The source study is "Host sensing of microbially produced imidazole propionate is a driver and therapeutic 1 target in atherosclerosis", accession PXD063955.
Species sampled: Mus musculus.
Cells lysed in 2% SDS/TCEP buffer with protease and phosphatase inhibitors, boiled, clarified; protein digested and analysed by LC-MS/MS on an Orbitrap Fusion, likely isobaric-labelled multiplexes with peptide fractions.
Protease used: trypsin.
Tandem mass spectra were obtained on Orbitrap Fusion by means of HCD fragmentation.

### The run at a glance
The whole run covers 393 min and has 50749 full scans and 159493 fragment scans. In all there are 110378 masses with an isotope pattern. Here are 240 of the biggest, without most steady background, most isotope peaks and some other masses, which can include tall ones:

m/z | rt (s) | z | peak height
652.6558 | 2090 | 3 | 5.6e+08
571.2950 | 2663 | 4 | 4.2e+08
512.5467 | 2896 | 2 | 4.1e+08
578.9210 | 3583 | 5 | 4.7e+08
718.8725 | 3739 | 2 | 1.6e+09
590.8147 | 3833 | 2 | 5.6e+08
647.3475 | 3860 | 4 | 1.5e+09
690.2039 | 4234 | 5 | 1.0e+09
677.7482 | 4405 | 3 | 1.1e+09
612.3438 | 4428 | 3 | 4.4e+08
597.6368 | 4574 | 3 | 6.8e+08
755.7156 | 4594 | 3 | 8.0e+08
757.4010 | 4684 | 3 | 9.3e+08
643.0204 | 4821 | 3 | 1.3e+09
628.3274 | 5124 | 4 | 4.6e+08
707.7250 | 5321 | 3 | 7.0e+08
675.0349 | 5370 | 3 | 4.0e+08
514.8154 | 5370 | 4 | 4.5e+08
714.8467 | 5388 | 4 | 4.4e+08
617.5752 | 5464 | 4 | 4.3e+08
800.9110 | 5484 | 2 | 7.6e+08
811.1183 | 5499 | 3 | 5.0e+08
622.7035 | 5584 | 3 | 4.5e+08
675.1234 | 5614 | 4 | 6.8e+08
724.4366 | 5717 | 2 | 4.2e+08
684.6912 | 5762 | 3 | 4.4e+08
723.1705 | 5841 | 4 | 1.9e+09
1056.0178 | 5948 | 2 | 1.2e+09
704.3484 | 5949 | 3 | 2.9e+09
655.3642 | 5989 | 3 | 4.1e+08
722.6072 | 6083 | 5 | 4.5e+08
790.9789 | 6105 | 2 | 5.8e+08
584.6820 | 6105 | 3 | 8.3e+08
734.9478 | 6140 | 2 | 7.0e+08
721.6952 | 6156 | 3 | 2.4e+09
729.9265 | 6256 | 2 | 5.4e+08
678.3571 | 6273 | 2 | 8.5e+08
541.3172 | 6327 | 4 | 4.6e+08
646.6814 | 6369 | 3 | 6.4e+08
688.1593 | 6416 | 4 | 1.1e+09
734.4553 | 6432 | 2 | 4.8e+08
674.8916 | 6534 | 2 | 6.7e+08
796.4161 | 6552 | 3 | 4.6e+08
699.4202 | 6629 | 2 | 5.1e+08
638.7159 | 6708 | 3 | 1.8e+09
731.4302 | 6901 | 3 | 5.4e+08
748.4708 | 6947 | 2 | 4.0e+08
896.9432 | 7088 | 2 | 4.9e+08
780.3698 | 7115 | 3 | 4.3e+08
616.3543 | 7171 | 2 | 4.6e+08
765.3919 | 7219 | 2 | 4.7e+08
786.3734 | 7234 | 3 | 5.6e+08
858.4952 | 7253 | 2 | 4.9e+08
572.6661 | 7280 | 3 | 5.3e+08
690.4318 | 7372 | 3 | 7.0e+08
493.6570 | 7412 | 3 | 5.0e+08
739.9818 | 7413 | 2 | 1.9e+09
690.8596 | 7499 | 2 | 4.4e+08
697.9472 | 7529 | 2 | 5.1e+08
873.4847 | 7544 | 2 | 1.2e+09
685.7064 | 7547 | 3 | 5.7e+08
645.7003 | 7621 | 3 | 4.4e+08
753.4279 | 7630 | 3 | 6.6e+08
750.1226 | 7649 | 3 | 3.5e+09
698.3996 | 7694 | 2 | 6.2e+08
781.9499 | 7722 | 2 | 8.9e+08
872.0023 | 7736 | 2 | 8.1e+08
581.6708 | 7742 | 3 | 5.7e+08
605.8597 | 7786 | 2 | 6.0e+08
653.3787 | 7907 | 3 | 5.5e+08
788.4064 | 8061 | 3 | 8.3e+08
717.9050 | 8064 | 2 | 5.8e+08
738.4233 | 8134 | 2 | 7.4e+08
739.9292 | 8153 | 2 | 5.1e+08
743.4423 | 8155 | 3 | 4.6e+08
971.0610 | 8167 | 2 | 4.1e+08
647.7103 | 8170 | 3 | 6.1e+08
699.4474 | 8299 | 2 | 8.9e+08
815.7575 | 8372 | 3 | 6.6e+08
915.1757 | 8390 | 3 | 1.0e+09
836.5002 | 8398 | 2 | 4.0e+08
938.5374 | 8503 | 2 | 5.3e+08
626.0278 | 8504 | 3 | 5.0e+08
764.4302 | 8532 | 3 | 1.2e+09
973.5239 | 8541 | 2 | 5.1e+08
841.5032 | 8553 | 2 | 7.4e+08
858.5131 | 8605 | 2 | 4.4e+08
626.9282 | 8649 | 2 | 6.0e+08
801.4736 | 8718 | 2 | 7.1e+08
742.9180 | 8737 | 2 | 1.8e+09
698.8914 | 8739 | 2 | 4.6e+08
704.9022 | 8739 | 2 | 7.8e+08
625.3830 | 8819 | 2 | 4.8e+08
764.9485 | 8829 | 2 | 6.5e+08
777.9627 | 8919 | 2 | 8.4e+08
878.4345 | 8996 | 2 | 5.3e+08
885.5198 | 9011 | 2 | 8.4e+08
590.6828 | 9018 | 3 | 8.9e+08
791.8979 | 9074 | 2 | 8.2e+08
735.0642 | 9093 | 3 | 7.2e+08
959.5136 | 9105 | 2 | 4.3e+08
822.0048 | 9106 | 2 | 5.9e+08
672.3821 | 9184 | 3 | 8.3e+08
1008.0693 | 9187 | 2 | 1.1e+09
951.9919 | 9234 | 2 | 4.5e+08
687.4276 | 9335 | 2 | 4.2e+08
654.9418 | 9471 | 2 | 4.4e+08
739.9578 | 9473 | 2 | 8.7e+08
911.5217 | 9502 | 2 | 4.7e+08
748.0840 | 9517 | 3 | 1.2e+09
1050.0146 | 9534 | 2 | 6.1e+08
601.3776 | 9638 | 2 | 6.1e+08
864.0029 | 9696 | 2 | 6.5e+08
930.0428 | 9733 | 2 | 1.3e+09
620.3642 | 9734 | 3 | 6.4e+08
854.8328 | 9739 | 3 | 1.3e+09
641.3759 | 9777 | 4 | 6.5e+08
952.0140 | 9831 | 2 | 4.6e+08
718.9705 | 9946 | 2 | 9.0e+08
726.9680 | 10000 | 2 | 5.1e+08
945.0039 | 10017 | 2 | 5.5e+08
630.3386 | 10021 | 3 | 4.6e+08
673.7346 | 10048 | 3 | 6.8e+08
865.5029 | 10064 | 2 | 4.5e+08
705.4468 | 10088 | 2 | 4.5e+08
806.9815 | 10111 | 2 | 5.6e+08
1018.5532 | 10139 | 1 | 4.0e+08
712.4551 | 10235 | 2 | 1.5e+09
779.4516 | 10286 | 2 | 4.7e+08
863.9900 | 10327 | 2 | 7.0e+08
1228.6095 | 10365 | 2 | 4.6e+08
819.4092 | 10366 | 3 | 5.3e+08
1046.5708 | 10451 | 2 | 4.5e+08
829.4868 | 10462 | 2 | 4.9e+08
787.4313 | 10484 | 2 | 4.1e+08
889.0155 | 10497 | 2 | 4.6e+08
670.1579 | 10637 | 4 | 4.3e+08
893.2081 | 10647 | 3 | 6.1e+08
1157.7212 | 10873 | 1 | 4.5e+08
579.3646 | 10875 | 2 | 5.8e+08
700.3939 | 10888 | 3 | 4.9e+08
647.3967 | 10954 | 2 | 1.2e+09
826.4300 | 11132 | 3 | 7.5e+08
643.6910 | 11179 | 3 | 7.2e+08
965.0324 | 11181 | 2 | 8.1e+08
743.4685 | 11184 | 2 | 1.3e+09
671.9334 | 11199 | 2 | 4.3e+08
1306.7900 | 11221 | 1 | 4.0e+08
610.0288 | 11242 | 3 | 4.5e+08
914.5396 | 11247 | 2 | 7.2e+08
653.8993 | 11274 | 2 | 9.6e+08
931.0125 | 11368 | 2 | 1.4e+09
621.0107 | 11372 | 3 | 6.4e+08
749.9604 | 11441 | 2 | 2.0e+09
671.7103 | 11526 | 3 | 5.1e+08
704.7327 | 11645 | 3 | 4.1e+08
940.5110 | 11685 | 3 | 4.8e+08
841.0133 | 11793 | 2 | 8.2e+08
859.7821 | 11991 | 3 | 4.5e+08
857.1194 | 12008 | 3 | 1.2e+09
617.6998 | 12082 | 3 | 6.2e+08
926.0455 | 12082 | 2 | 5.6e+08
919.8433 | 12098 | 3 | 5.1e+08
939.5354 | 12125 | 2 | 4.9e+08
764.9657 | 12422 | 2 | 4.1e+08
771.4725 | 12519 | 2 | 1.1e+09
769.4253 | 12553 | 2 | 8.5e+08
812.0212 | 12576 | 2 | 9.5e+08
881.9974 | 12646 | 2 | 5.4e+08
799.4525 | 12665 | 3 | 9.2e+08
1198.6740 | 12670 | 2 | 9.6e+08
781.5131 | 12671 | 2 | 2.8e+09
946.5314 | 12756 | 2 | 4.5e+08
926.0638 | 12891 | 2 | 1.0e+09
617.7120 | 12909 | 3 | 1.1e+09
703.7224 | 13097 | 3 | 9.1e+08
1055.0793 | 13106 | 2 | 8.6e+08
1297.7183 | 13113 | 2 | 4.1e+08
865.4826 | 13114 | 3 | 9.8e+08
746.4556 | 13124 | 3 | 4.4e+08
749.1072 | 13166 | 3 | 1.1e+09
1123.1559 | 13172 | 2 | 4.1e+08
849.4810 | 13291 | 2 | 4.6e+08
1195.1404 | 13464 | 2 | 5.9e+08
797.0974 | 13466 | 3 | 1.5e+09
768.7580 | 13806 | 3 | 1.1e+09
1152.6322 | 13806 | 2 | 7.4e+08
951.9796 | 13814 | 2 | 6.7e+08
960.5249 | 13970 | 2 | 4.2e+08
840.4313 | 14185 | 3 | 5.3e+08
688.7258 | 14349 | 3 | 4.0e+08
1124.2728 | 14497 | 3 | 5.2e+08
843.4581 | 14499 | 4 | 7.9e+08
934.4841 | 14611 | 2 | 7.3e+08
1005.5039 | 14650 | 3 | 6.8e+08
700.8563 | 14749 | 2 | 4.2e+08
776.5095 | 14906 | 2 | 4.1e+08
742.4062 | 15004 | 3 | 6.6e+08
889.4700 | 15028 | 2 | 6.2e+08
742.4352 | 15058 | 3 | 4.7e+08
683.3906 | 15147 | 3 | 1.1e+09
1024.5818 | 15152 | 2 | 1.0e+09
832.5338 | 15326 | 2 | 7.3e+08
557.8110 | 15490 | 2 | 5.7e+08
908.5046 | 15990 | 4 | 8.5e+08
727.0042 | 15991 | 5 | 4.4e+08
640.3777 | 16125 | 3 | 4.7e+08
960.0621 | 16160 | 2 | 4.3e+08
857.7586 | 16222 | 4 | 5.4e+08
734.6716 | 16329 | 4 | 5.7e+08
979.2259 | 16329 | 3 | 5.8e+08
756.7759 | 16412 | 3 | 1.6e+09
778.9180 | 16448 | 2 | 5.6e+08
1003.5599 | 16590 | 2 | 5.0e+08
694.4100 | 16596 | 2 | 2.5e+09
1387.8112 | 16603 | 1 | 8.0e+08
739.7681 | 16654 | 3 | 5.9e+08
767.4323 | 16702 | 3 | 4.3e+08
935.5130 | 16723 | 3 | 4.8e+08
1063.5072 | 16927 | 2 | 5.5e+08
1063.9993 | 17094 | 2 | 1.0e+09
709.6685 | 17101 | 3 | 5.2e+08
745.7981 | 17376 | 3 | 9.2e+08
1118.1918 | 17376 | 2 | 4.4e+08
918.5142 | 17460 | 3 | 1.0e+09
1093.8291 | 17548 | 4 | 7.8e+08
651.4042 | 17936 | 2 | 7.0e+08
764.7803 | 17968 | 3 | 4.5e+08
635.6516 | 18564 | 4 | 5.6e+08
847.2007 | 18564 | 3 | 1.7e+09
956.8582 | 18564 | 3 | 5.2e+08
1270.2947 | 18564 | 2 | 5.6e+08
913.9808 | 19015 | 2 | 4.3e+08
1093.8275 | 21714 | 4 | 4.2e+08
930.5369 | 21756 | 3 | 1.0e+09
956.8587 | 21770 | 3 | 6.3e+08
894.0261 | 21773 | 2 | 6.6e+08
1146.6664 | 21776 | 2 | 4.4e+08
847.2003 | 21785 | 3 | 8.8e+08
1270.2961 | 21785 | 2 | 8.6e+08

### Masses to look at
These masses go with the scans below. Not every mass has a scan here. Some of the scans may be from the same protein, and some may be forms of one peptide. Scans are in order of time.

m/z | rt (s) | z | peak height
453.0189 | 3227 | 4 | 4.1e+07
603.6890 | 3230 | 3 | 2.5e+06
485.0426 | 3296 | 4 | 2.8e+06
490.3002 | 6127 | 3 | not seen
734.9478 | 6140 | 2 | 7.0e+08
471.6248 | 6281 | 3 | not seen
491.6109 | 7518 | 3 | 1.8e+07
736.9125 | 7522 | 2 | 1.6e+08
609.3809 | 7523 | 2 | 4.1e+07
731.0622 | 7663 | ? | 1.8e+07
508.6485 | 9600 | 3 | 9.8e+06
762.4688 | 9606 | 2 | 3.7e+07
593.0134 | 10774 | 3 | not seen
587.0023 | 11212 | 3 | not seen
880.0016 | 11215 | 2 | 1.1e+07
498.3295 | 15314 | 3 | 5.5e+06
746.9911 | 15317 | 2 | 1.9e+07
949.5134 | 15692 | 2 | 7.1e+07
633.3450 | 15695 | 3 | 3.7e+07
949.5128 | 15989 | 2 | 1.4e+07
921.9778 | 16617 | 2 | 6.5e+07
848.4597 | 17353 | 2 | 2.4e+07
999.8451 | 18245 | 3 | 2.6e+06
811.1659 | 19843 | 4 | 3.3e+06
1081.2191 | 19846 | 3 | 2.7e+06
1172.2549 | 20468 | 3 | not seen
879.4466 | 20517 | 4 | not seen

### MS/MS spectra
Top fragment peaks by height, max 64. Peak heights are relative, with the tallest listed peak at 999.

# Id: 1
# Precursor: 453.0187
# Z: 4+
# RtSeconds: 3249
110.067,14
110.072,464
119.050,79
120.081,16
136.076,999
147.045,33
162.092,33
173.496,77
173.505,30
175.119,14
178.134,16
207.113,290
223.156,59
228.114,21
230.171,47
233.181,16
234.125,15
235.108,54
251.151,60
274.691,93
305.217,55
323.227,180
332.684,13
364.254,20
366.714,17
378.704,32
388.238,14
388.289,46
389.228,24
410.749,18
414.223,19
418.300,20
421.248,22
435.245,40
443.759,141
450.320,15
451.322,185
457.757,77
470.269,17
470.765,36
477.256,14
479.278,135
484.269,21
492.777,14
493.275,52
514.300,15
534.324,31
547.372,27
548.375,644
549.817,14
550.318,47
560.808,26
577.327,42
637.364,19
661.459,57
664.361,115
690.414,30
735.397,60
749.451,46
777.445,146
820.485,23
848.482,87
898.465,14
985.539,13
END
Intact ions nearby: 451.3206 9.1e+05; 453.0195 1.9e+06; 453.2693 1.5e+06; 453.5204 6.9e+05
Fragment ions: 136.076 -> Y immonium | 548.375 -> y2 | 110.072 -> H immonium | 451.322 -> y1 | 274.691 -> y2(2+) | 251.151 -> int. LH | 223.156 -> int. LH-CO | 661.459 -> y3 | 305.217 -> cleaved tag | 898.465 -> b6
Sequences that fit:
  (+304.21)-YASSANLHLPK(+304.21) (highly likely, 90%)

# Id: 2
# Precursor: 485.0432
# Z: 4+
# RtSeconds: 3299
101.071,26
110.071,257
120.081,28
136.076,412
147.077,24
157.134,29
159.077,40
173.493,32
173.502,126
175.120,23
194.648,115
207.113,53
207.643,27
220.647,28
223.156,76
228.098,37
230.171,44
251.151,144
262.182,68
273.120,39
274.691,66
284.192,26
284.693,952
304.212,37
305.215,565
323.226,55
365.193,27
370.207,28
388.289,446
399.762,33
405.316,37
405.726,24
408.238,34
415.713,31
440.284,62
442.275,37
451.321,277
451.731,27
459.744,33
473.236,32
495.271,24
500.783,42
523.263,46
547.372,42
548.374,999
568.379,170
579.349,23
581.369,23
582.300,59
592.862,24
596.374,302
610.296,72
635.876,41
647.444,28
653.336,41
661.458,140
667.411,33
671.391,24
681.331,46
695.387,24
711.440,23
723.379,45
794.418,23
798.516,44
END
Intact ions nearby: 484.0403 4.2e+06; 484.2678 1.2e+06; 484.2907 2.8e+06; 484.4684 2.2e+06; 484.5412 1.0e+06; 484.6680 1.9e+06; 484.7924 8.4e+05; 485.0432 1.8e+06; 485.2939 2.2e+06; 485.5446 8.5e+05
Relative to scan 1, this peptide measures about 128.10 Da heavier. Shared peaks include scan 1's y1, y2, y2(2+) and y3.
Fragment ions: 548.374 -> y2 | 305.215 -> cleaved tag | 136.076 -> Y immonium | 596.374 -> b2 | 451.321 -> y1 | 110.071 -> H immonium | 568.379 -> a2 | 251.151 -> int. LH | 661.458 -> y3 | 223.156 -> int. LH-CO | 274.691 -> y2(2+) | 798.516 -> y4 | 635.876 -> y9(2+) | 159.077 -> int. AS | 273.120 -> int. SAN | 405.316 -> a1 | 399.762 -> y4(2+) | 667.411 -> b3 | 365.193 -> int. NLH | 671.391 -> y10(2+) | 579.349 -> b2-NH3
Sequences that fit:
  K(+304.21)YASSANLHLPK(+304.21) (more likely than not, 65%)
  (+304.21)-KYASSANLHLPK(+304.21) (less likely, 10%)
Positional isomers that this scan does not fully resolve.

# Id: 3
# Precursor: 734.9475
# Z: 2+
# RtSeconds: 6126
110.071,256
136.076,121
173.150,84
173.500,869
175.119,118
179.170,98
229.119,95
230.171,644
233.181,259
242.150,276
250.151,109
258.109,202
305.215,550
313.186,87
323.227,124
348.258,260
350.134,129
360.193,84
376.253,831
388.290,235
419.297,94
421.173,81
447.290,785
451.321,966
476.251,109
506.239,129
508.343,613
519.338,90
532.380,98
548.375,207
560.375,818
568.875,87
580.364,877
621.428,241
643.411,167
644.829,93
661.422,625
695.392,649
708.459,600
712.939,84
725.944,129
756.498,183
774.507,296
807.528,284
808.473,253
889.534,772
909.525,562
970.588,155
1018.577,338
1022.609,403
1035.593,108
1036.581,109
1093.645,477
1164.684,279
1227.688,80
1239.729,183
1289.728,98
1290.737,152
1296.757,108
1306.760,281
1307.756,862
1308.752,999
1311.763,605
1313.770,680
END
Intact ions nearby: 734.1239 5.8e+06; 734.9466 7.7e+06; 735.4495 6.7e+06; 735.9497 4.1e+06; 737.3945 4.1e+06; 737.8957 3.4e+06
Fragment ions: 451.321 -> y1 | 580.364 -> y2 | 376.253 -> b1 | 560.375 -> b3 | 447.290 -> b2 | 889.534 -> b6 | 695.392 -> y3 | 661.422 -> b4 | 909.525 -> y5 | 305.215 -> cleaved tag | 1093.645 -> y7 | 1022.609 -> y6 | 1018.577 -> b7 | 774.507 -> b5 | 348.258 -> a1 | 808.473 -> y4 | 756.498 -> b5-H2O | 643.411 -> b4-H2O | 725.944 -> precursor-H2O(2+) | 532.380 -> a3 | 229.119 -> int. ID | 419.297 -> a2
Sequences that fit:
  (+304.21)-AALTIDEK(+304.21) (almost certain, 99%)

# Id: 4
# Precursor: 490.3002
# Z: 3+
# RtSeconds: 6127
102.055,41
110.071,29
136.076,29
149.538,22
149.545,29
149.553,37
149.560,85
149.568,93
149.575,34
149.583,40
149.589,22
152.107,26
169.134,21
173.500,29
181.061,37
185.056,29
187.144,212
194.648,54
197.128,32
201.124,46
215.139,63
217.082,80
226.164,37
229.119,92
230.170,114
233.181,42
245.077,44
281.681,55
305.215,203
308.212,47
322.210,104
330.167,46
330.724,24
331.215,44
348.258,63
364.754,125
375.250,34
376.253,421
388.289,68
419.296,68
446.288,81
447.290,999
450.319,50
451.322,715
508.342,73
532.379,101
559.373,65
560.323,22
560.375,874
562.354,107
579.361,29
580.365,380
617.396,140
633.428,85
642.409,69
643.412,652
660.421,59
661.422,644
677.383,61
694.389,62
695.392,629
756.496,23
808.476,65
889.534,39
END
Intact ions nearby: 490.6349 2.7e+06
The same neutral mass as scan 3, at another charge and at about the same time. Recurring here: that scan's b2, b3, b4, b6, y1, y2, y3 and y4.
Fragment ions: 447.290 -> b2 | 560.375 -> b3 | 451.322 -> y1 | 643.412 -> b4-H2O | 661.422 -> b4 | 695.392 -> y3 | 376.253 -> b1 | 580.365 -> y2 | 187.144 -> int. LT-CO | 305.215 -> cleaved tag | 562.354 -> y2-H2O | 532.379 -> a3 | 229.119 -> int. ID | 633.428 -> a4 | 217.082 -> int. DE-CO | 419.296 -> a2 | 808.476 -> y4 | 348.258 -> a1 | 215.139 -> int. LT | 677.383 -> y3-H2O | 281.681 -> y2-H2O(2+) | 330.167 -> int. TID | 201.124 -> int. ID-CO | 245.077 -> int. DE | 102.055 -> E immonium | 889.534 -> b6 | 226.164 -> y1(2+) | 197.128 -> int. LT-H2O | 756.496 -> b5-H2O
Sequences that fit:
  (+304.21)-AALTIDEK(+304.21) (almost certain, 99%)

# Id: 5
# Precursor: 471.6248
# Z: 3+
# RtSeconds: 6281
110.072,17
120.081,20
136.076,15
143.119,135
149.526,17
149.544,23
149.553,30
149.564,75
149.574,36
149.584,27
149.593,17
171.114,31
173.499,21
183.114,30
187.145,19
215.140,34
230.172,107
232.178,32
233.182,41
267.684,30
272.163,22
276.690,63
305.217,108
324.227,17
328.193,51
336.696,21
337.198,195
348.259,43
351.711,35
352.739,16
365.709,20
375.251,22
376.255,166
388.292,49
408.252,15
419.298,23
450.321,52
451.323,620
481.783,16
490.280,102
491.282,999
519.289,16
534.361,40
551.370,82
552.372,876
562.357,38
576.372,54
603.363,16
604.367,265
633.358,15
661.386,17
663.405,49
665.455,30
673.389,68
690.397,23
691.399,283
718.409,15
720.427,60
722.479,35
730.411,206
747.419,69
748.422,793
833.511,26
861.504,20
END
Fragment ions: 491.282 -> b2 | 552.372 -> y2 | 748.422 -> b5 | 451.323 -> y1 | 691.399 -> b4 | 604.367 -> b3 | 730.411 -> b5-H2O | 376.255 -> b1 | 143.119 -> int. GI-CO | 305.217 -> cleaved tag | 673.389 -> b4-H2O | 276.690 -> y2(2+) | 720.427 -> a5 | 576.372 -> a3 | 663.405 -> a4 | 348.259 -> a1 | 534.361 -> y2-H2O | 722.479 -> y4 | 215.140 -> int. IT | 171.114 -> int. GI | 267.684 -> y2-H2O(2+) | 665.455 -> y3 | 833.511 -> a6 | 272.163 -> int. GIT | 861.504 -> b6 | 187.145 -> int. IT-CO | 324.227 -> y3-H2O(2+) | 352.739 -> y4-H2O(2+)
Sequences that fit:
  (+304.21)-ADLSGITK(+304.21) (almost certain, 99%)

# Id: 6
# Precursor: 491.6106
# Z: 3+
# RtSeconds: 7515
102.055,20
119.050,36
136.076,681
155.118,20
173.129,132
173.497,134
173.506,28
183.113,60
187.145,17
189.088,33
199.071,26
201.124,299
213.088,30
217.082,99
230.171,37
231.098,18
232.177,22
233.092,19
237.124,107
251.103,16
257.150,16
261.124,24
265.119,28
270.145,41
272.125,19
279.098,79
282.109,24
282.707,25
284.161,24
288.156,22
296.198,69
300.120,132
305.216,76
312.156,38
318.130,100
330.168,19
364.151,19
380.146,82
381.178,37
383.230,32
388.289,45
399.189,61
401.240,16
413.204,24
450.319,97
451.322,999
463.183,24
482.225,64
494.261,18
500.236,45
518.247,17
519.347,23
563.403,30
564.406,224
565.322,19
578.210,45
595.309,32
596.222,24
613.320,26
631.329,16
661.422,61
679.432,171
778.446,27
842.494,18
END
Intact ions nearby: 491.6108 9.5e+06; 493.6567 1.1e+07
Fragment ions: 451.322 -> y1 | 136.076 -> Y immonium | 201.124 -> b2 | 564.406 -> y2 | 679.432 -> y3 | 173.129 -> a2 | 300.120 -> int. SET-H2O | 237.124 -> int. TY-CO | 318.130 -> int. SET | 217.082 -> int. SE | 380.146 -> int. TYD | 279.098 -> int. YD | 305.216 -> cleaved tag | 296.198 -> b3-H2O | 661.422 -> y3-H2O | 183.113 -> b2-H2O | 270.145 -> int. SIS-H2O | 312.156 -> int. ISE-H2O | 189.088 -> int. SE-CO | 383.230 -> b4-H2O | 213.088 -> int. ET-H2O | 265.119 -> int. TY | 199.071 -> int. SE-H2O | 613.320 -> b6-H2O | 282.707 -> y2(2+) | 288.156 -> int. SIS | 102.055 -> E immonium | 330.168 -> int. ISE | 842.494 -> y4 | 231.098 -> int. ET | 401.240 -> b4 | 251.103 -> int. YD-CO | 631.329 -> b6
Sequences that fit:
  LSISETYDLK(+304.21) (almost certain, 99%)

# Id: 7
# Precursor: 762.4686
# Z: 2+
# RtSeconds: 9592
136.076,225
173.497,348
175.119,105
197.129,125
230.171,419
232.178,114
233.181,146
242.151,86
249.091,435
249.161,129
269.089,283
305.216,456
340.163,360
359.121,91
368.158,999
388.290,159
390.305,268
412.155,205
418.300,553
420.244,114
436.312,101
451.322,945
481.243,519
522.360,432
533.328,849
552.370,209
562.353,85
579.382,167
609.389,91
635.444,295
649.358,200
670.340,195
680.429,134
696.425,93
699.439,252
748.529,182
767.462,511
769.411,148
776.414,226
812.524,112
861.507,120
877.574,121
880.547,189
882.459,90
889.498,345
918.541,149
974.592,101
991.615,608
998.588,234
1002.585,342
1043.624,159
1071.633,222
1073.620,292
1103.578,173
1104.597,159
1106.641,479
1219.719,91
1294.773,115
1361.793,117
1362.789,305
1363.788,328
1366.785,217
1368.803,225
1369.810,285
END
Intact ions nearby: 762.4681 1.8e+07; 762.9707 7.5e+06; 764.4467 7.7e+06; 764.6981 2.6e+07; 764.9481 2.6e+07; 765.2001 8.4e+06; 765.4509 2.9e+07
Fragment ions: 451.322 -> y1 | 533.328 -> b2 | 991.615 -> y6 | 418.300 -> b1 | 1106.641 -> y7 | 305.216 -> cleaved tag | 522.360 -> y2 | 889.498 -> b5 | 1002.585 -> b6 | 635.444 -> y3 | 1073.620 -> b7 | 390.305 -> a1 | 776.414 -> b4 | 748.529 -> y4 | 877.574 -> y5 | 861.507 -> a5 | 974.592 -> y6-NH3 | 359.121 -> int. N(+0.98)NE
Sequences that fit:
  (+304.21)-LN(+0.98)NELLAK(+304.21) (almost certain, 99%)

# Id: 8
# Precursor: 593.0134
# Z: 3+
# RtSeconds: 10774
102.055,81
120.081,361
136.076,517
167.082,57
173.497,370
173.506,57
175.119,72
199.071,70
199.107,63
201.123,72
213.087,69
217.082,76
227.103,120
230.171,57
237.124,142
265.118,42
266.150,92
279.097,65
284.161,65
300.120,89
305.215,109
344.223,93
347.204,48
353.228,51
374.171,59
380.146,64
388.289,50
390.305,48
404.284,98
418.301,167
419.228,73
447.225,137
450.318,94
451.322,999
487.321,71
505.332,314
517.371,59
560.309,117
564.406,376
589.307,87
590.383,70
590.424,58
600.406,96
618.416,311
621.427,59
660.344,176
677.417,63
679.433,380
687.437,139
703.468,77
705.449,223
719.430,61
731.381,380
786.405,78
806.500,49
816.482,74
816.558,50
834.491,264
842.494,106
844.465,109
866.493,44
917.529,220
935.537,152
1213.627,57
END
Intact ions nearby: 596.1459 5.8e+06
Relative to scan 6, this peptide measures about 304.21 Da heavier. Shared peaks include scan 6's y1, y2, y3 and y4. Shifted by that mass: scan 6's b2 to 505.332, b4 to 705.449, b6 to 935.537.
Fragment ions: 451.322 -> y1 | 136.076 -> Y immonium | 679.433 -> y3 | 564.406 -> y2 | 505.332 -> b2 | 618.416 -> b3 | 834.491 -> b5 | 705.449 -> b4 | 917.529 -> b6-H2O | 418.301 -> b1 | 935.537 -> b6 | 237.124 -> int. TY-CO | 687.437 -> b4-H2O | 305.215 -> cleaved tag | 842.494 -> y4 | 600.406 -> b3-H2O | 102.055 -> E immonium | 217.082 -> int. SE | 816.482 -> b5-H2O | 201.123 -> int. SI | 487.321 -> b2-H2O | 199.071 -> int. SE-H2O | 279.097 -> int. YD | 380.146 -> int. TYD | 590.424 -> a3 | 1213.627 -> b8 | 806.500 -> a5 | 390.305 -> a1 | 265.118 -> int. TY
Sequences that fit:
  (+304.21)-LSISETYDLK(+304.21) (almost certain, 99%)

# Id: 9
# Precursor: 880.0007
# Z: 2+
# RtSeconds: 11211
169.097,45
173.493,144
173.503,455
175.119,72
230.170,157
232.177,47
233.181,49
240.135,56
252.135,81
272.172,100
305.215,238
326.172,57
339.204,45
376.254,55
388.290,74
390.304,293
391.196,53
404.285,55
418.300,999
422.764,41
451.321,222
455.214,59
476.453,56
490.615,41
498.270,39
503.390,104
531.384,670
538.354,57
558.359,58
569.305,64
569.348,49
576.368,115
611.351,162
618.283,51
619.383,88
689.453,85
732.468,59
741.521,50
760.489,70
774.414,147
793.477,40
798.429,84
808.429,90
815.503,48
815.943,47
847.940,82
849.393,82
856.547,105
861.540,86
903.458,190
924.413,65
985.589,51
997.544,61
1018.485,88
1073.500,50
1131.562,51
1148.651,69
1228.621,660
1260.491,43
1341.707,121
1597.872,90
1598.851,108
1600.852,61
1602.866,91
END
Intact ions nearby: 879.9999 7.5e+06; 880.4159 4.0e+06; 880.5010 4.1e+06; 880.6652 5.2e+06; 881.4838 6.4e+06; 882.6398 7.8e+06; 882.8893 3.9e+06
Fragment ions: 418.300 -> b1 | 531.384 -> b2 | 1228.621 -> y7 | 390.304 -> a1 | 305.215 -> cleaved tag | 451.321 -> y1 | 903.458 -> y4 | 611.351 -> y2 | 774.414 -> y3 | 1341.707 -> y8 | 856.547 -> b5 | 503.390 -> a2 | 1018.485 -> y5 | 1148.651 -> b7 | 455.214 -> int. PIDE | 326.172 -> int. PID | 1131.562 -> y6 | 985.589 -> b6 | 741.521 -> b4
Sequences that fit:
  (+304.21)-LIPIDEYC(+57.02)K(+304.21) (almost certain, 99%)

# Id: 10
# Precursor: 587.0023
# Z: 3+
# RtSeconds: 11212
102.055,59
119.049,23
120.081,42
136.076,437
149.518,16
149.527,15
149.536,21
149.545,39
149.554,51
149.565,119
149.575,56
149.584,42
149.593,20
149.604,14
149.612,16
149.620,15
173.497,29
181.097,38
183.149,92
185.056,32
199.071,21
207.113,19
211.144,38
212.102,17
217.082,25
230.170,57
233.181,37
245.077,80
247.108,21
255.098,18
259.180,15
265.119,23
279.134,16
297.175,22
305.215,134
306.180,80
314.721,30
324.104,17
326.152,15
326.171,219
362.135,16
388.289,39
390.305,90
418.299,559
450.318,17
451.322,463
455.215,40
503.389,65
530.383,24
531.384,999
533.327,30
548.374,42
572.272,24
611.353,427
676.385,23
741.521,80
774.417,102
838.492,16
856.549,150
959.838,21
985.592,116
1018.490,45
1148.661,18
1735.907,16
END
The same neutral mass as scan 9, at another charge and at about the same time. The peaks in common include scan 9's b4, b5, b6, b7, y1, y2, y3 and y5.
Fragment ions: 531.384 -> b2 | 418.299 -> b1 | 451.322 -> y1 | 136.076 -> Y immonium | 611.353 -> y2 | 326.171 -> int. PID | 856.549 -> b5 | 305.215 -> cleaved tag | 985.592 -> b6 | 774.417 -> y3 | 183.149 -> int. IP-CO | 390.305 -> a1 | 245.077 -> int. DE | 306.180 -> y2(2+) | 741.521 -> b4 | 503.389 -> a2 | 102.055 -> E immonium | 1018.490 -> y5 | 455.215 -> int. PIDE | 211.144 -> int. IP | 217.082 -> int. DE-CO | 1148.661 -> b7 | 324.104 -> int. YC(+57.02)
Sequences that fit:
  (+304.21)-LIPIDEYC(+57.02)K(+304.21) (almost certain, 99%)

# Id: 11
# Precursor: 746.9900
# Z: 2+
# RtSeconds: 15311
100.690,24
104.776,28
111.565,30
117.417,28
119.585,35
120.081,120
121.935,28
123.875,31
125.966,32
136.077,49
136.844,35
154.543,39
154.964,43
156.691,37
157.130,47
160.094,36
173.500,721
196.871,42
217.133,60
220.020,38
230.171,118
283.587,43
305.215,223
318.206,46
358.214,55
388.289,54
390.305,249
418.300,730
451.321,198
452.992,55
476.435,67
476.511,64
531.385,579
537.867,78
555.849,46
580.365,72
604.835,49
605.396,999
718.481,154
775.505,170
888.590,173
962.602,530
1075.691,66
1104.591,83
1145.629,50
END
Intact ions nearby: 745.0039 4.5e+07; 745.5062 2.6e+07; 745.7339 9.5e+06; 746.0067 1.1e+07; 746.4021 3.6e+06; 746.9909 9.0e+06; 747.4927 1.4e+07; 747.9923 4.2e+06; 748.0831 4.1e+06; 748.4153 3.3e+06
Fragment ions: 605.396 -> y3 | 418.300 -> b1 | 531.385 -> b2 | 962.602 -> y6 | 390.305 -> a1 | 305.215 -> cleaved tag | 451.321 -> y1 | 888.590 -> b5 | 775.505 -> b4 | 718.481 -> y4 | 120.081 -> F immonium | 1075.691 -> y7 | 358.214 -> int. IPF
Sequences that fit:
  (+304.21)-IIPFLPGK(+304.21) (highly likely, 95%)

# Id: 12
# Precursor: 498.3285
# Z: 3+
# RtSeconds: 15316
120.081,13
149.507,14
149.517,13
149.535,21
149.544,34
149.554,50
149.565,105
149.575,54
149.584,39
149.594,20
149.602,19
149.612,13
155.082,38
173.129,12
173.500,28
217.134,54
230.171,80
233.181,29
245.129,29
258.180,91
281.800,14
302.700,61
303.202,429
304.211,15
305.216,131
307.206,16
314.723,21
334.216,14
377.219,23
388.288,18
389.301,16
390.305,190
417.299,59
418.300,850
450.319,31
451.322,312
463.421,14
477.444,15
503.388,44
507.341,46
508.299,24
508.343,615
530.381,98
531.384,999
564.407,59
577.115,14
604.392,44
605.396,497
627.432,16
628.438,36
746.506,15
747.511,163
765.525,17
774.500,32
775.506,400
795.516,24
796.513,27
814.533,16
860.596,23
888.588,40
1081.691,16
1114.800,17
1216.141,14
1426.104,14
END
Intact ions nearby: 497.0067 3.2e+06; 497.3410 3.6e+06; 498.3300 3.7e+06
The same neutral mass as scan 11, at another charge and at about the same time. Shared peaks include scan 11's b1, b2, b4, b5, y1 and y3.
Fragment ions: 531.384 -> b2 | 418.300 -> b1 | 508.343 -> y2 | 605.396 -> y3 | 303.202 -> y3(2+) | 775.506 -> b4 | 451.322 -> y1 | 390.305 -> a1 | 747.511 -> a4 | 305.216 -> cleaved tag | 217.134 -> int. PF-CO | 503.388 -> a2 | 888.588 -> b5 | 155.082 -> int. PG | 628.438 -> b3 | 245.129 -> int. PF | 860.596 -> a5 | 120.081 -> F immonium
Sequences that fit:
  (+304.21)-IIPFLPGK(+304.21) (almost certain, 99%)

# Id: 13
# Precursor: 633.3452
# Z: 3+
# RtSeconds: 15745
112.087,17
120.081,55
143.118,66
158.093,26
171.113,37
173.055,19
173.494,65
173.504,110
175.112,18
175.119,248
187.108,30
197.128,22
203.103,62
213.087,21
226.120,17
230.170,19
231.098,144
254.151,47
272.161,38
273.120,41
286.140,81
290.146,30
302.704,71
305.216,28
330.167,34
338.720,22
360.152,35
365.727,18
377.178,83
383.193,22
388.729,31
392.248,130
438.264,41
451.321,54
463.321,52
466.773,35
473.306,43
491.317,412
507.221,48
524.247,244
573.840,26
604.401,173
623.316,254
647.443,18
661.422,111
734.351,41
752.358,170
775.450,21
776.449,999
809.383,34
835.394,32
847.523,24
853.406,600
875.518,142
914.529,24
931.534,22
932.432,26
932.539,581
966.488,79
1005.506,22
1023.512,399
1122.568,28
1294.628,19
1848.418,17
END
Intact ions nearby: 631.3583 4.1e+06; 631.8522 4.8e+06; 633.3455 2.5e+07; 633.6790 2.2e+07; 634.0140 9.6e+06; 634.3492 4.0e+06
Fragment ions: 776.449 -> b5 | 853.406 -> y7 | 932.539 -> b7 | 491.317 -> b2 | 1023.512 -> y9 | 623.316 -> y5 | 175.119 -> y1 | 524.247 -> y4 | 604.401 -> b3 | 752.358 -> y6 | 231.098 -> int. TE | 875.518 -> b6 | 392.248 -> b1 | 661.422 -> b4 | 377.178 -> y3 | 286.140 -> int. LGD | 966.488 -> y8 | 143.118 -> int. LG-CO | 203.103 -> int. TE-CO | 120.081 -> F immonium | 463.321 -> a2 | 507.221 -> y4-NH3 | 254.151 -> int. GIT-H2O | 473.306 -> b2-H2O | 273.120 -> y2-NH3 | 734.351 -> y6-H2O | 272.161 -> int. GIT | 171.113 -> int. LG | 360.152 -> y3-NH3 | 330.167 -> int. TEV | 835.394 -> y7-H2O | 290.146 -> y2 | 305.216 -> cleaved tag | 158.093 -> y1-NH3 | 914.529 -> b7-H2O | 847.523 -> a6 | 1005.506 -> y9-H2O | 213.087 -> int. TE-H2O | 173.055 -> int. GD | 1294.628 -> y12 | 112.087 -> R-NH3 immonium
Sequences that fit:
  (+304.21)-SVLGDVGITEVFSDR (almost certain, 99%)

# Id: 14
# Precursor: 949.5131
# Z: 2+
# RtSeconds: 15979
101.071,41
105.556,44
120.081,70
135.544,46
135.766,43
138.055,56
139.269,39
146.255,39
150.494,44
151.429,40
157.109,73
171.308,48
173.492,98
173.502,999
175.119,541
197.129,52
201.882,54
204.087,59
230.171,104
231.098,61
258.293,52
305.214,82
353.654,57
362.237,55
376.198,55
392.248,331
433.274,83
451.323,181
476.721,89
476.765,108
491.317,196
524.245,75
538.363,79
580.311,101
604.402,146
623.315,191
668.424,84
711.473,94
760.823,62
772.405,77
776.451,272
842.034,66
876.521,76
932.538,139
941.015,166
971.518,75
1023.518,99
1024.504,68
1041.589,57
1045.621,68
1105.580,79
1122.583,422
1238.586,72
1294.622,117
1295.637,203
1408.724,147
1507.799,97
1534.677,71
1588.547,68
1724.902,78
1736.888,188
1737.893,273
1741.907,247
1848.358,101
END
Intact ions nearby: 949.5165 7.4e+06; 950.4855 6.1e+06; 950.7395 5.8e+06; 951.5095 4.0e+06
Same neutral mass as scan 13, at another charge, but 4 min later. The peaks in common include that scan's b3, b5, b7, y1, y4, y5, y9 and y12.
Fragment ions: 175.119 -> y1 | 1122.583 -> y10 | 392.248 -> b1 | 776.451 -> b5 | 491.317 -> b2 | 623.315 -> y5 | 941.015 -> precursor-NH3(2+) | 604.402 -> b3 | 932.538 -> b7 | 1294.622 -> y12 | 1023.518 -> y9 | 305.214 -> cleaved tag | 524.245 -> y4 | 157.109 -> y1-H2O | 120.081 -> F immonium | 1045.621 -> b8
Sequences that fit:
  (+304.21)-SVLGDVGITEVFSDR (almost certain, 99%)

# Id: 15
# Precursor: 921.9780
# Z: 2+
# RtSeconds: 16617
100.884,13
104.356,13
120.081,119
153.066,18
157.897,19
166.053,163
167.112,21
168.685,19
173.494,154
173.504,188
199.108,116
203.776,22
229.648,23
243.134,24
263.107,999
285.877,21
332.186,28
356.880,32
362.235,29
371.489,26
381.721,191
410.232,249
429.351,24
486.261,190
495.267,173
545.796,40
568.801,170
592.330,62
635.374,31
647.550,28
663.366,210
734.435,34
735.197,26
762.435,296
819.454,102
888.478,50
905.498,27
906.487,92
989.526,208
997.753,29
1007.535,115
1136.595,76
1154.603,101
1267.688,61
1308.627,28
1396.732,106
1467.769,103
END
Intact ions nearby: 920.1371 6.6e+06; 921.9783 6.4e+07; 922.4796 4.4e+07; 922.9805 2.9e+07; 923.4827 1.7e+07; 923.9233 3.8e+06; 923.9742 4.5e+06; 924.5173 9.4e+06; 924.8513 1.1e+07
Fragment ions: 263.107 -> y2 | 762.435 -> b5 | 663.366 -> b4 | 989.526 -> b8-H2O | 166.053 -> y1 | 120.081 -> F immonium | 199.108 -> y2-CH4SO | 1007.535 -> b8 | 1396.732 -> b11 | 1467.769 -> b12 | 819.454 -> b6 | 1154.603 -> b9 | 906.487 -> b7 | 1136.595 -> b9-H2O | 592.330 -> b3 | 1267.688 -> b10 | 888.478 -> b7-H2O | 734.435 -> a5 | 635.374 -> a4 | 362.235 -> b1 | 243.134 -> int. LE
Sequences that fit:
  (+304.21)-GTEAVGSTFLEAIPM(+15.99) (highly likely, 95%)

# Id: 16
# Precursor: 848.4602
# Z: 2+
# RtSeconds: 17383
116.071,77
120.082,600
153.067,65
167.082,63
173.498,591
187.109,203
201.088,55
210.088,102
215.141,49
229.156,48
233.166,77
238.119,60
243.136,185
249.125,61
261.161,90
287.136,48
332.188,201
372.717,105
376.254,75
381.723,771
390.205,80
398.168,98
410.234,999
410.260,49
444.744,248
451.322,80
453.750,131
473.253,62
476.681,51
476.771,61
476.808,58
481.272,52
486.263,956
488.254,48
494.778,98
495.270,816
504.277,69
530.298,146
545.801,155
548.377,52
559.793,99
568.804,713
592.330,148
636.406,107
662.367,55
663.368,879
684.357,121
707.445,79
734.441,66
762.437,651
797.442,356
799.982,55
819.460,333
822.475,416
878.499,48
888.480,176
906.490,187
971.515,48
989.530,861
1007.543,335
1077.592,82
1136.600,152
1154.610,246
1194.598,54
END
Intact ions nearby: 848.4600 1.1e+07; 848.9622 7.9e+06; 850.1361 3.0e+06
Compared with scan 15, this peptide measures about 147.04 Da lighter. The peaks in common include that scan's b3, b4, b5, b6, b7, b8 and b9. Shifted by that mass: that scan's y2 to 116.071 (y1 here).
Fragment ions: 663.368 -> b4 | 989.530 -> b8-H2O | 762.437 -> b5 | 120.082 -> F immonium | 1007.543 -> b8 | 819.460 -> b6 | 1154.610 -> b9 | 906.490 -> b7 | 888.480 -> b7-H2O | 1136.600 -> b9-H2O | 592.330 -> b3 | 390.205 -> int. FLE | 116.071 -> y1 | 734.441 -> a5 | 878.499 -> a7 | 229.156 -> y2
Sequences that fit:
  (+304.21)-GTEAVGSTFLEAIP (almost certain, 99%)

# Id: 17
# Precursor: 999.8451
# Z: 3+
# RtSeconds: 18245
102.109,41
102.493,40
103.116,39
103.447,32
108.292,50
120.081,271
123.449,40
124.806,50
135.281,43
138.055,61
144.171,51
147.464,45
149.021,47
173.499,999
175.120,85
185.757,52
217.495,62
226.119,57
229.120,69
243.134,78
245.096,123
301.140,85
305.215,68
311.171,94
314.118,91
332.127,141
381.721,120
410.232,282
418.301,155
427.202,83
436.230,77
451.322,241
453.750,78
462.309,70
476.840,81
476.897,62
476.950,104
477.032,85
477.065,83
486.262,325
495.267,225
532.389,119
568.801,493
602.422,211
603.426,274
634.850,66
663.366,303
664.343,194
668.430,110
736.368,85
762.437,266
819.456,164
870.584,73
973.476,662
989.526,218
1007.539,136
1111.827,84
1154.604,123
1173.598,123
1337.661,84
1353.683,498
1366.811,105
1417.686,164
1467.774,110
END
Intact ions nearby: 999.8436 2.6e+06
Compared with scan 15, the neutral mass is about 1154.57 Da heavier. The peaks in common include that scan's b4, b5, b6, b8, b9 and b12. Moved by the same mass: that scan's y2 to 1417.686 (y12 here).
Fragment ions: 973.476 -> y8 | 1353.683 -> y12-CH4SO | 663.366 -> b4 | 120.081 -> F immonium | 762.437 -> b5 | 989.526 -> b8-H2O | 664.343 -> y5 | 819.456 -> b6 | 1417.686 -> y12 | 332.127 -> int. PM(+15.99)S | 1007.539 -> b8 | 1173.598 -> y10 | 1154.604 -> b9 | 1467.774 -> b12 | 314.118 -> int. PM(+15.99)S-H2O | 175.120 -> y1 | 436.230 -> y3 | 305.215 -> cleaved tag
Sequences that fit:
  (+304.21)-GTEAVGSTFLEAIPM(+15.99)SLPPDVEFNR (highly likely, 95%)

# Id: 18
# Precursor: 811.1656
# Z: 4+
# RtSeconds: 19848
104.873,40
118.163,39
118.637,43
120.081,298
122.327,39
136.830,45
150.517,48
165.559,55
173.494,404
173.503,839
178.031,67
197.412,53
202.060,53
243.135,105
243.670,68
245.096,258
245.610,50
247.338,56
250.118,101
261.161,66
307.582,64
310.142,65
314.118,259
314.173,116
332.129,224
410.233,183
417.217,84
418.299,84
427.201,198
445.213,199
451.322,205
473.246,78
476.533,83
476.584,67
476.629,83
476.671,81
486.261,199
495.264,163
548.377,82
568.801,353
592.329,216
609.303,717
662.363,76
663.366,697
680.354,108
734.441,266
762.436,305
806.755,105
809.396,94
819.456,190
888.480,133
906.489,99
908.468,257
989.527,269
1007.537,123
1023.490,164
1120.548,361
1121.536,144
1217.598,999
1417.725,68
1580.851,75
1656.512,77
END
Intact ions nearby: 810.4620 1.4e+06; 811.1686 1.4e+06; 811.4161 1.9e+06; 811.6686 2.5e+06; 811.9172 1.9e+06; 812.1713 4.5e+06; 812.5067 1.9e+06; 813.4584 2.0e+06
Compared with scan 17, the neutral mass is about 244.12 Da heavier. Shared peaks include scan 17's b4, b5, b6 and b8. Moved by the same mass: that scan's y3 to 680.354 (y5 here), y5 to 908.468 (y7 here), y8 to 1217.598 (y10 here), y10 to 1417.725 (y12 here).
Fragment ions: 1217.598 -> y10 | 609.303 -> y10(2+) | 663.366 -> b4 | 1120.548 -> y9 | 762.436 -> b5 | 120.081 -> F immonium | 989.527 -> b8-H2O | 734.441 -> a5 | 314.118 -> int. PM(+15.99)S-H2O | 245.096 -> int. PM(+15.99) | 908.468 -> y7 | 332.129 -> int. PM(+15.99)S | 592.329 -> b3 | 445.213 -> int. IPM(+15.99)S | 819.456 -> b6 | 1023.490 -> y8 | 888.480 -> b7-H2O | 1007.537 -> b8 | 314.173 -> int. LEA | 680.354 -> y5 | 243.135 -> int. LE | 906.489 -> b7 | 809.396 -> y6 | 1580.851 -> b13 | 1417.725 -> y12 | 261.161 -> int. FL | 310.142 -> int. PPD
Sequences that fit:
  (+304.21)-GTEAVGSTFLEAIPM(+15.99)SLPPDVEFNRPF (highly likely, 95%)

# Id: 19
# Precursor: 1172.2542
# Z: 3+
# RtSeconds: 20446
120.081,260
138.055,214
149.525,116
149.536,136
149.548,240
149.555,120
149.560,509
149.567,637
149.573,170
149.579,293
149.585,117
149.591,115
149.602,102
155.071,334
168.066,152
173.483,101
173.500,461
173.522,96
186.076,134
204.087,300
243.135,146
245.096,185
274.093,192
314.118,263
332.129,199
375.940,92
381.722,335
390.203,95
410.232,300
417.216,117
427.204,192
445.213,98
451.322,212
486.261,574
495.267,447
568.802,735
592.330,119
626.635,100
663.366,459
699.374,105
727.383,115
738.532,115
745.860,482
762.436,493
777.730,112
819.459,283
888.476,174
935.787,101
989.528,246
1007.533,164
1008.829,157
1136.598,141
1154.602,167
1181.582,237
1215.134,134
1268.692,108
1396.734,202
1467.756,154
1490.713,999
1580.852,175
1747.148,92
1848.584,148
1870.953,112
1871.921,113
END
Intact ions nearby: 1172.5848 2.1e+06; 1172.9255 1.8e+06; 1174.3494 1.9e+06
Relative to scan 18, this peptide measures about 273.11 Da heavier. Recurring here: that scan's b3, b4, b5, b6, b8 and b13. Moved by the same mass, divided by the ion's charge: that scan's y7 to 1181.582 (y9 here), y10 to 1490.713 (y12 here), y10(2+) to 745.860 (y12(2+) here).
Fragment ions: 1490.713 -> y12 | 762.436 -> b5 | 745.860 -> y12(2+) | 663.366 -> b4 | 819.459 -> b6 | 314.118 -> int. PM(+15.99)S-H2O | 120.081 -> F immonium | 989.528 -> b8-H2O | 1181.582 -> y9 | 1396.734 -> b11 | 332.129 -> int. PM(+15.99)S | 1580.852 -> b13 | 888.476 -> b7-H2O | 1154.602 -> b9 | 1007.533 -> b8 | 1467.756 -> b12 | 1136.598 -> b9-H2O | 592.330 -> b3 | 445.213 -> int. IPM(+15.99)S | 390.203 -> int. FLE
Sequences that fit:
  (+304.21)-GTEAVGSTFLEAIPM(+15.99)SLPPDVEFNRPFLC(+57.02) (highly likely, 85%)

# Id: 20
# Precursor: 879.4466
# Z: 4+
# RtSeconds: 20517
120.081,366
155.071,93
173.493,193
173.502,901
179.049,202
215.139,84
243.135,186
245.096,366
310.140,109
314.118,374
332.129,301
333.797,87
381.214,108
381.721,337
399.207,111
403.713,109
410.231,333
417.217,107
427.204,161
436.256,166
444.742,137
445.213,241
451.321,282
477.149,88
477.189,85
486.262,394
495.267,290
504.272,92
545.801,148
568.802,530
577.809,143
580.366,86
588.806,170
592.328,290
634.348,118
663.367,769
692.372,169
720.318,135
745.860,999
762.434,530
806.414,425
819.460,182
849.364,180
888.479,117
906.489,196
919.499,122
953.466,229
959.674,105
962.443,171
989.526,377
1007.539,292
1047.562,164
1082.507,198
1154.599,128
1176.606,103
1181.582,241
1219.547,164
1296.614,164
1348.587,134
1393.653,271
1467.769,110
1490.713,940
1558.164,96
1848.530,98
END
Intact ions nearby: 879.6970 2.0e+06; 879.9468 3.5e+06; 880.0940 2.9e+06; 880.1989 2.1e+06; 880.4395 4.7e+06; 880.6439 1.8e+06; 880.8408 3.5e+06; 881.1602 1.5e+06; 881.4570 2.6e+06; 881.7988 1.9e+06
Same neutral mass as scan 19, at another charge. Shared peaks include that scan's b5, b6, b8, b9, b12, y9, y12 and y12(2+).
Fragment ions: 745.860 -> y12(2+) | 1490.713 -> y12 | 663.367 -> b4 | 762.434 -> b5 | 989.526 -> b8-H2O | 314.118 -> int. PM(+15.99)S-H2O | 120.081 -> F immonium | 245.096 -> int. PM(+15.99) | 332.129 -> int. PM(+15.99)S | 1007.539 -> b8 | 592.328 -> b3 | 1393.653 -> y11 | 1181.582 -> y9 | 445.213 -> int. IPM(+15.99)S | 953.466 -> y7 | 179.049 -> y1 | 1082.507 -> y8 | 906.489 -> b7 | 243.135 -> int. LE | 819.460 -> b6 | 1296.614 -> y10 | 1154.599 -> b9 | 888.479 -> b7-H2O | 1467.769 -> b12 | 310.140 -> int. PPD | 215.139 -> int. LE-CO
Sequences that fit:
  (+304.21)-GTEAVGSTFLEAIPM(+15.99)SLPPDVEFNRPFLC(+57.02) (highly likely, 95%)

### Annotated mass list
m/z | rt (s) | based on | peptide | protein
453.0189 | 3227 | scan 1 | (+304.21)-YASSANLHLPK(+304.21) | SERPINA1 of Bos taurus, a contaminant
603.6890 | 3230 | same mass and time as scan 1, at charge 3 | (+304.21)-YASSANLHLPK(+304.21) | SERPINA1 of Bos taurus, a contaminant
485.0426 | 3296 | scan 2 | K(+304.21)YASSANLHLPK(+304.21) (uncertain) | SERPINA1 of Bos taurus, a contaminant, if the peptide is right
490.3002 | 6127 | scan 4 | (+304.21)-AALTIDEK(+304.21) | SERPINA1 of Bos taurus, a contaminant
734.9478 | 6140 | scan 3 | (+304.21)-AALTIDEK(+304.21) | SERPINA1 of Bos taurus, a contaminant
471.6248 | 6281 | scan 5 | (+304.21)-ADLSGITK(+304.21) | SERPINA1 of Bos taurus, a contaminant
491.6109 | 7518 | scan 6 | LSISETYDLK(+304.21) | SERPINA1 of Bos taurus, a contaminant
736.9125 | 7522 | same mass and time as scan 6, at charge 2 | LSISETYDLK(+304.21) | SERPINA1 of Bos taurus, a contaminant
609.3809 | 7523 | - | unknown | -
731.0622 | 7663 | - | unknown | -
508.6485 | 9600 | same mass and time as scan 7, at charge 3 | (+304.21)-LN(+0.98)NELLAK(+304.21) | SERPINA1 of Bos taurus, a contaminant
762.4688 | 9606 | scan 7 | (+304.21)-LN(+0.98)NELLAK(+304.21) | SERPINA1 of Bos taurus, a contaminant
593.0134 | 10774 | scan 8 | (+304.21)-LSISETYDLK(+304.21) | SERPINA1 of Bos taurus, a contaminant
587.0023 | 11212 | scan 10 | (+304.21)-LIPIDEYC(+57.02)K(+304.21) | Sh3pxd2b
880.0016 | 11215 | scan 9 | (+304.21)-LIPIDEYC(+57.02)K(+304.21) | Sh3pxd2b
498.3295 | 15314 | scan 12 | (+304.21)-IIPFLPGK(+304.21) | Sh3pxd2b (or a close relative)
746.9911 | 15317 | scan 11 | (+304.21)-IIPFLPGK(+304.21) | Sh3pxd2b (or a close relative)
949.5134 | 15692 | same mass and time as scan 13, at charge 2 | (+304.21)-SVLGDVGITEVFSDR | SERPINA1 of Bos taurus, a contaminant
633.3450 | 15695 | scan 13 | (+304.21)-SVLGDVGITEVFSDR | SERPINA1 of Bos taurus, a contaminant
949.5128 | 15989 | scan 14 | (+304.21)-SVLGDVGITEVFSDR | SERPINA1 of Bos taurus, a contaminant
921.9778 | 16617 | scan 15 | (+304.21)-GTEAVGSTFLEAIPM(+15.99) | SERPINA1 of Bos taurus, a contaminant
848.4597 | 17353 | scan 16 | (+304.21)-GTEAVGSTFLEAIP | SERPINA1 of Bos taurus, a contaminant
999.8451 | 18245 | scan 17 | (+304.21)-GTEAVGSTFLEAIPM(+15.99)SLPPDVEFNR | SERPINA1 of Bos taurus, a contaminant
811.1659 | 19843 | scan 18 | (+304.21)-GTEAVGSTFLEAIPM(+15.99)SLPPDVEFNRPF | SERPINA1 of Bos taurus, a contaminant
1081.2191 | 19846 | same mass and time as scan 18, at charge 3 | (+304.21)-GTEAVGSTFLEAIPM(+15.99)SLPPDVEFNRPF | SERPINA1 of Bos taurus, a contaminant
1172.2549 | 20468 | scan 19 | (+304.21)-GTEAVGSTFLEAIPM(+15.99)SLPPDVEFNRPFLC(+57.02) | SERPINA1 of Bos taurus, a contaminant
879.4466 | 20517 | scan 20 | (+304.21)-GTEAVGSTFLEAIPM(+15.99)SLPPDVEFNRPFLC(+57.02) | SERPINA1 of Bos taurus, a contaminant

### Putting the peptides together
- Scans 1, 3, 4, 5, 6, 7, 8, 13, 14, 15, 16, 17, 18, 19 and 20: 11 peptides of Alpha-1-antiproteinase (SERPINA1, P34955, Bos taurus), a common contaminant. These scans cover residues 289-296, 302-345 and 358-394 of its 416 residues. Scan 2 may belong here too.
- Scans 9, 10, 11 and 12: 2 peptides of SH3 and PX domain-containing protein 2B (Sh3pxd2b, A2AAY5). These scans cover residues 72-79 and 95-103 of its 908 residues. 1 of the peptides could also come from a close relative.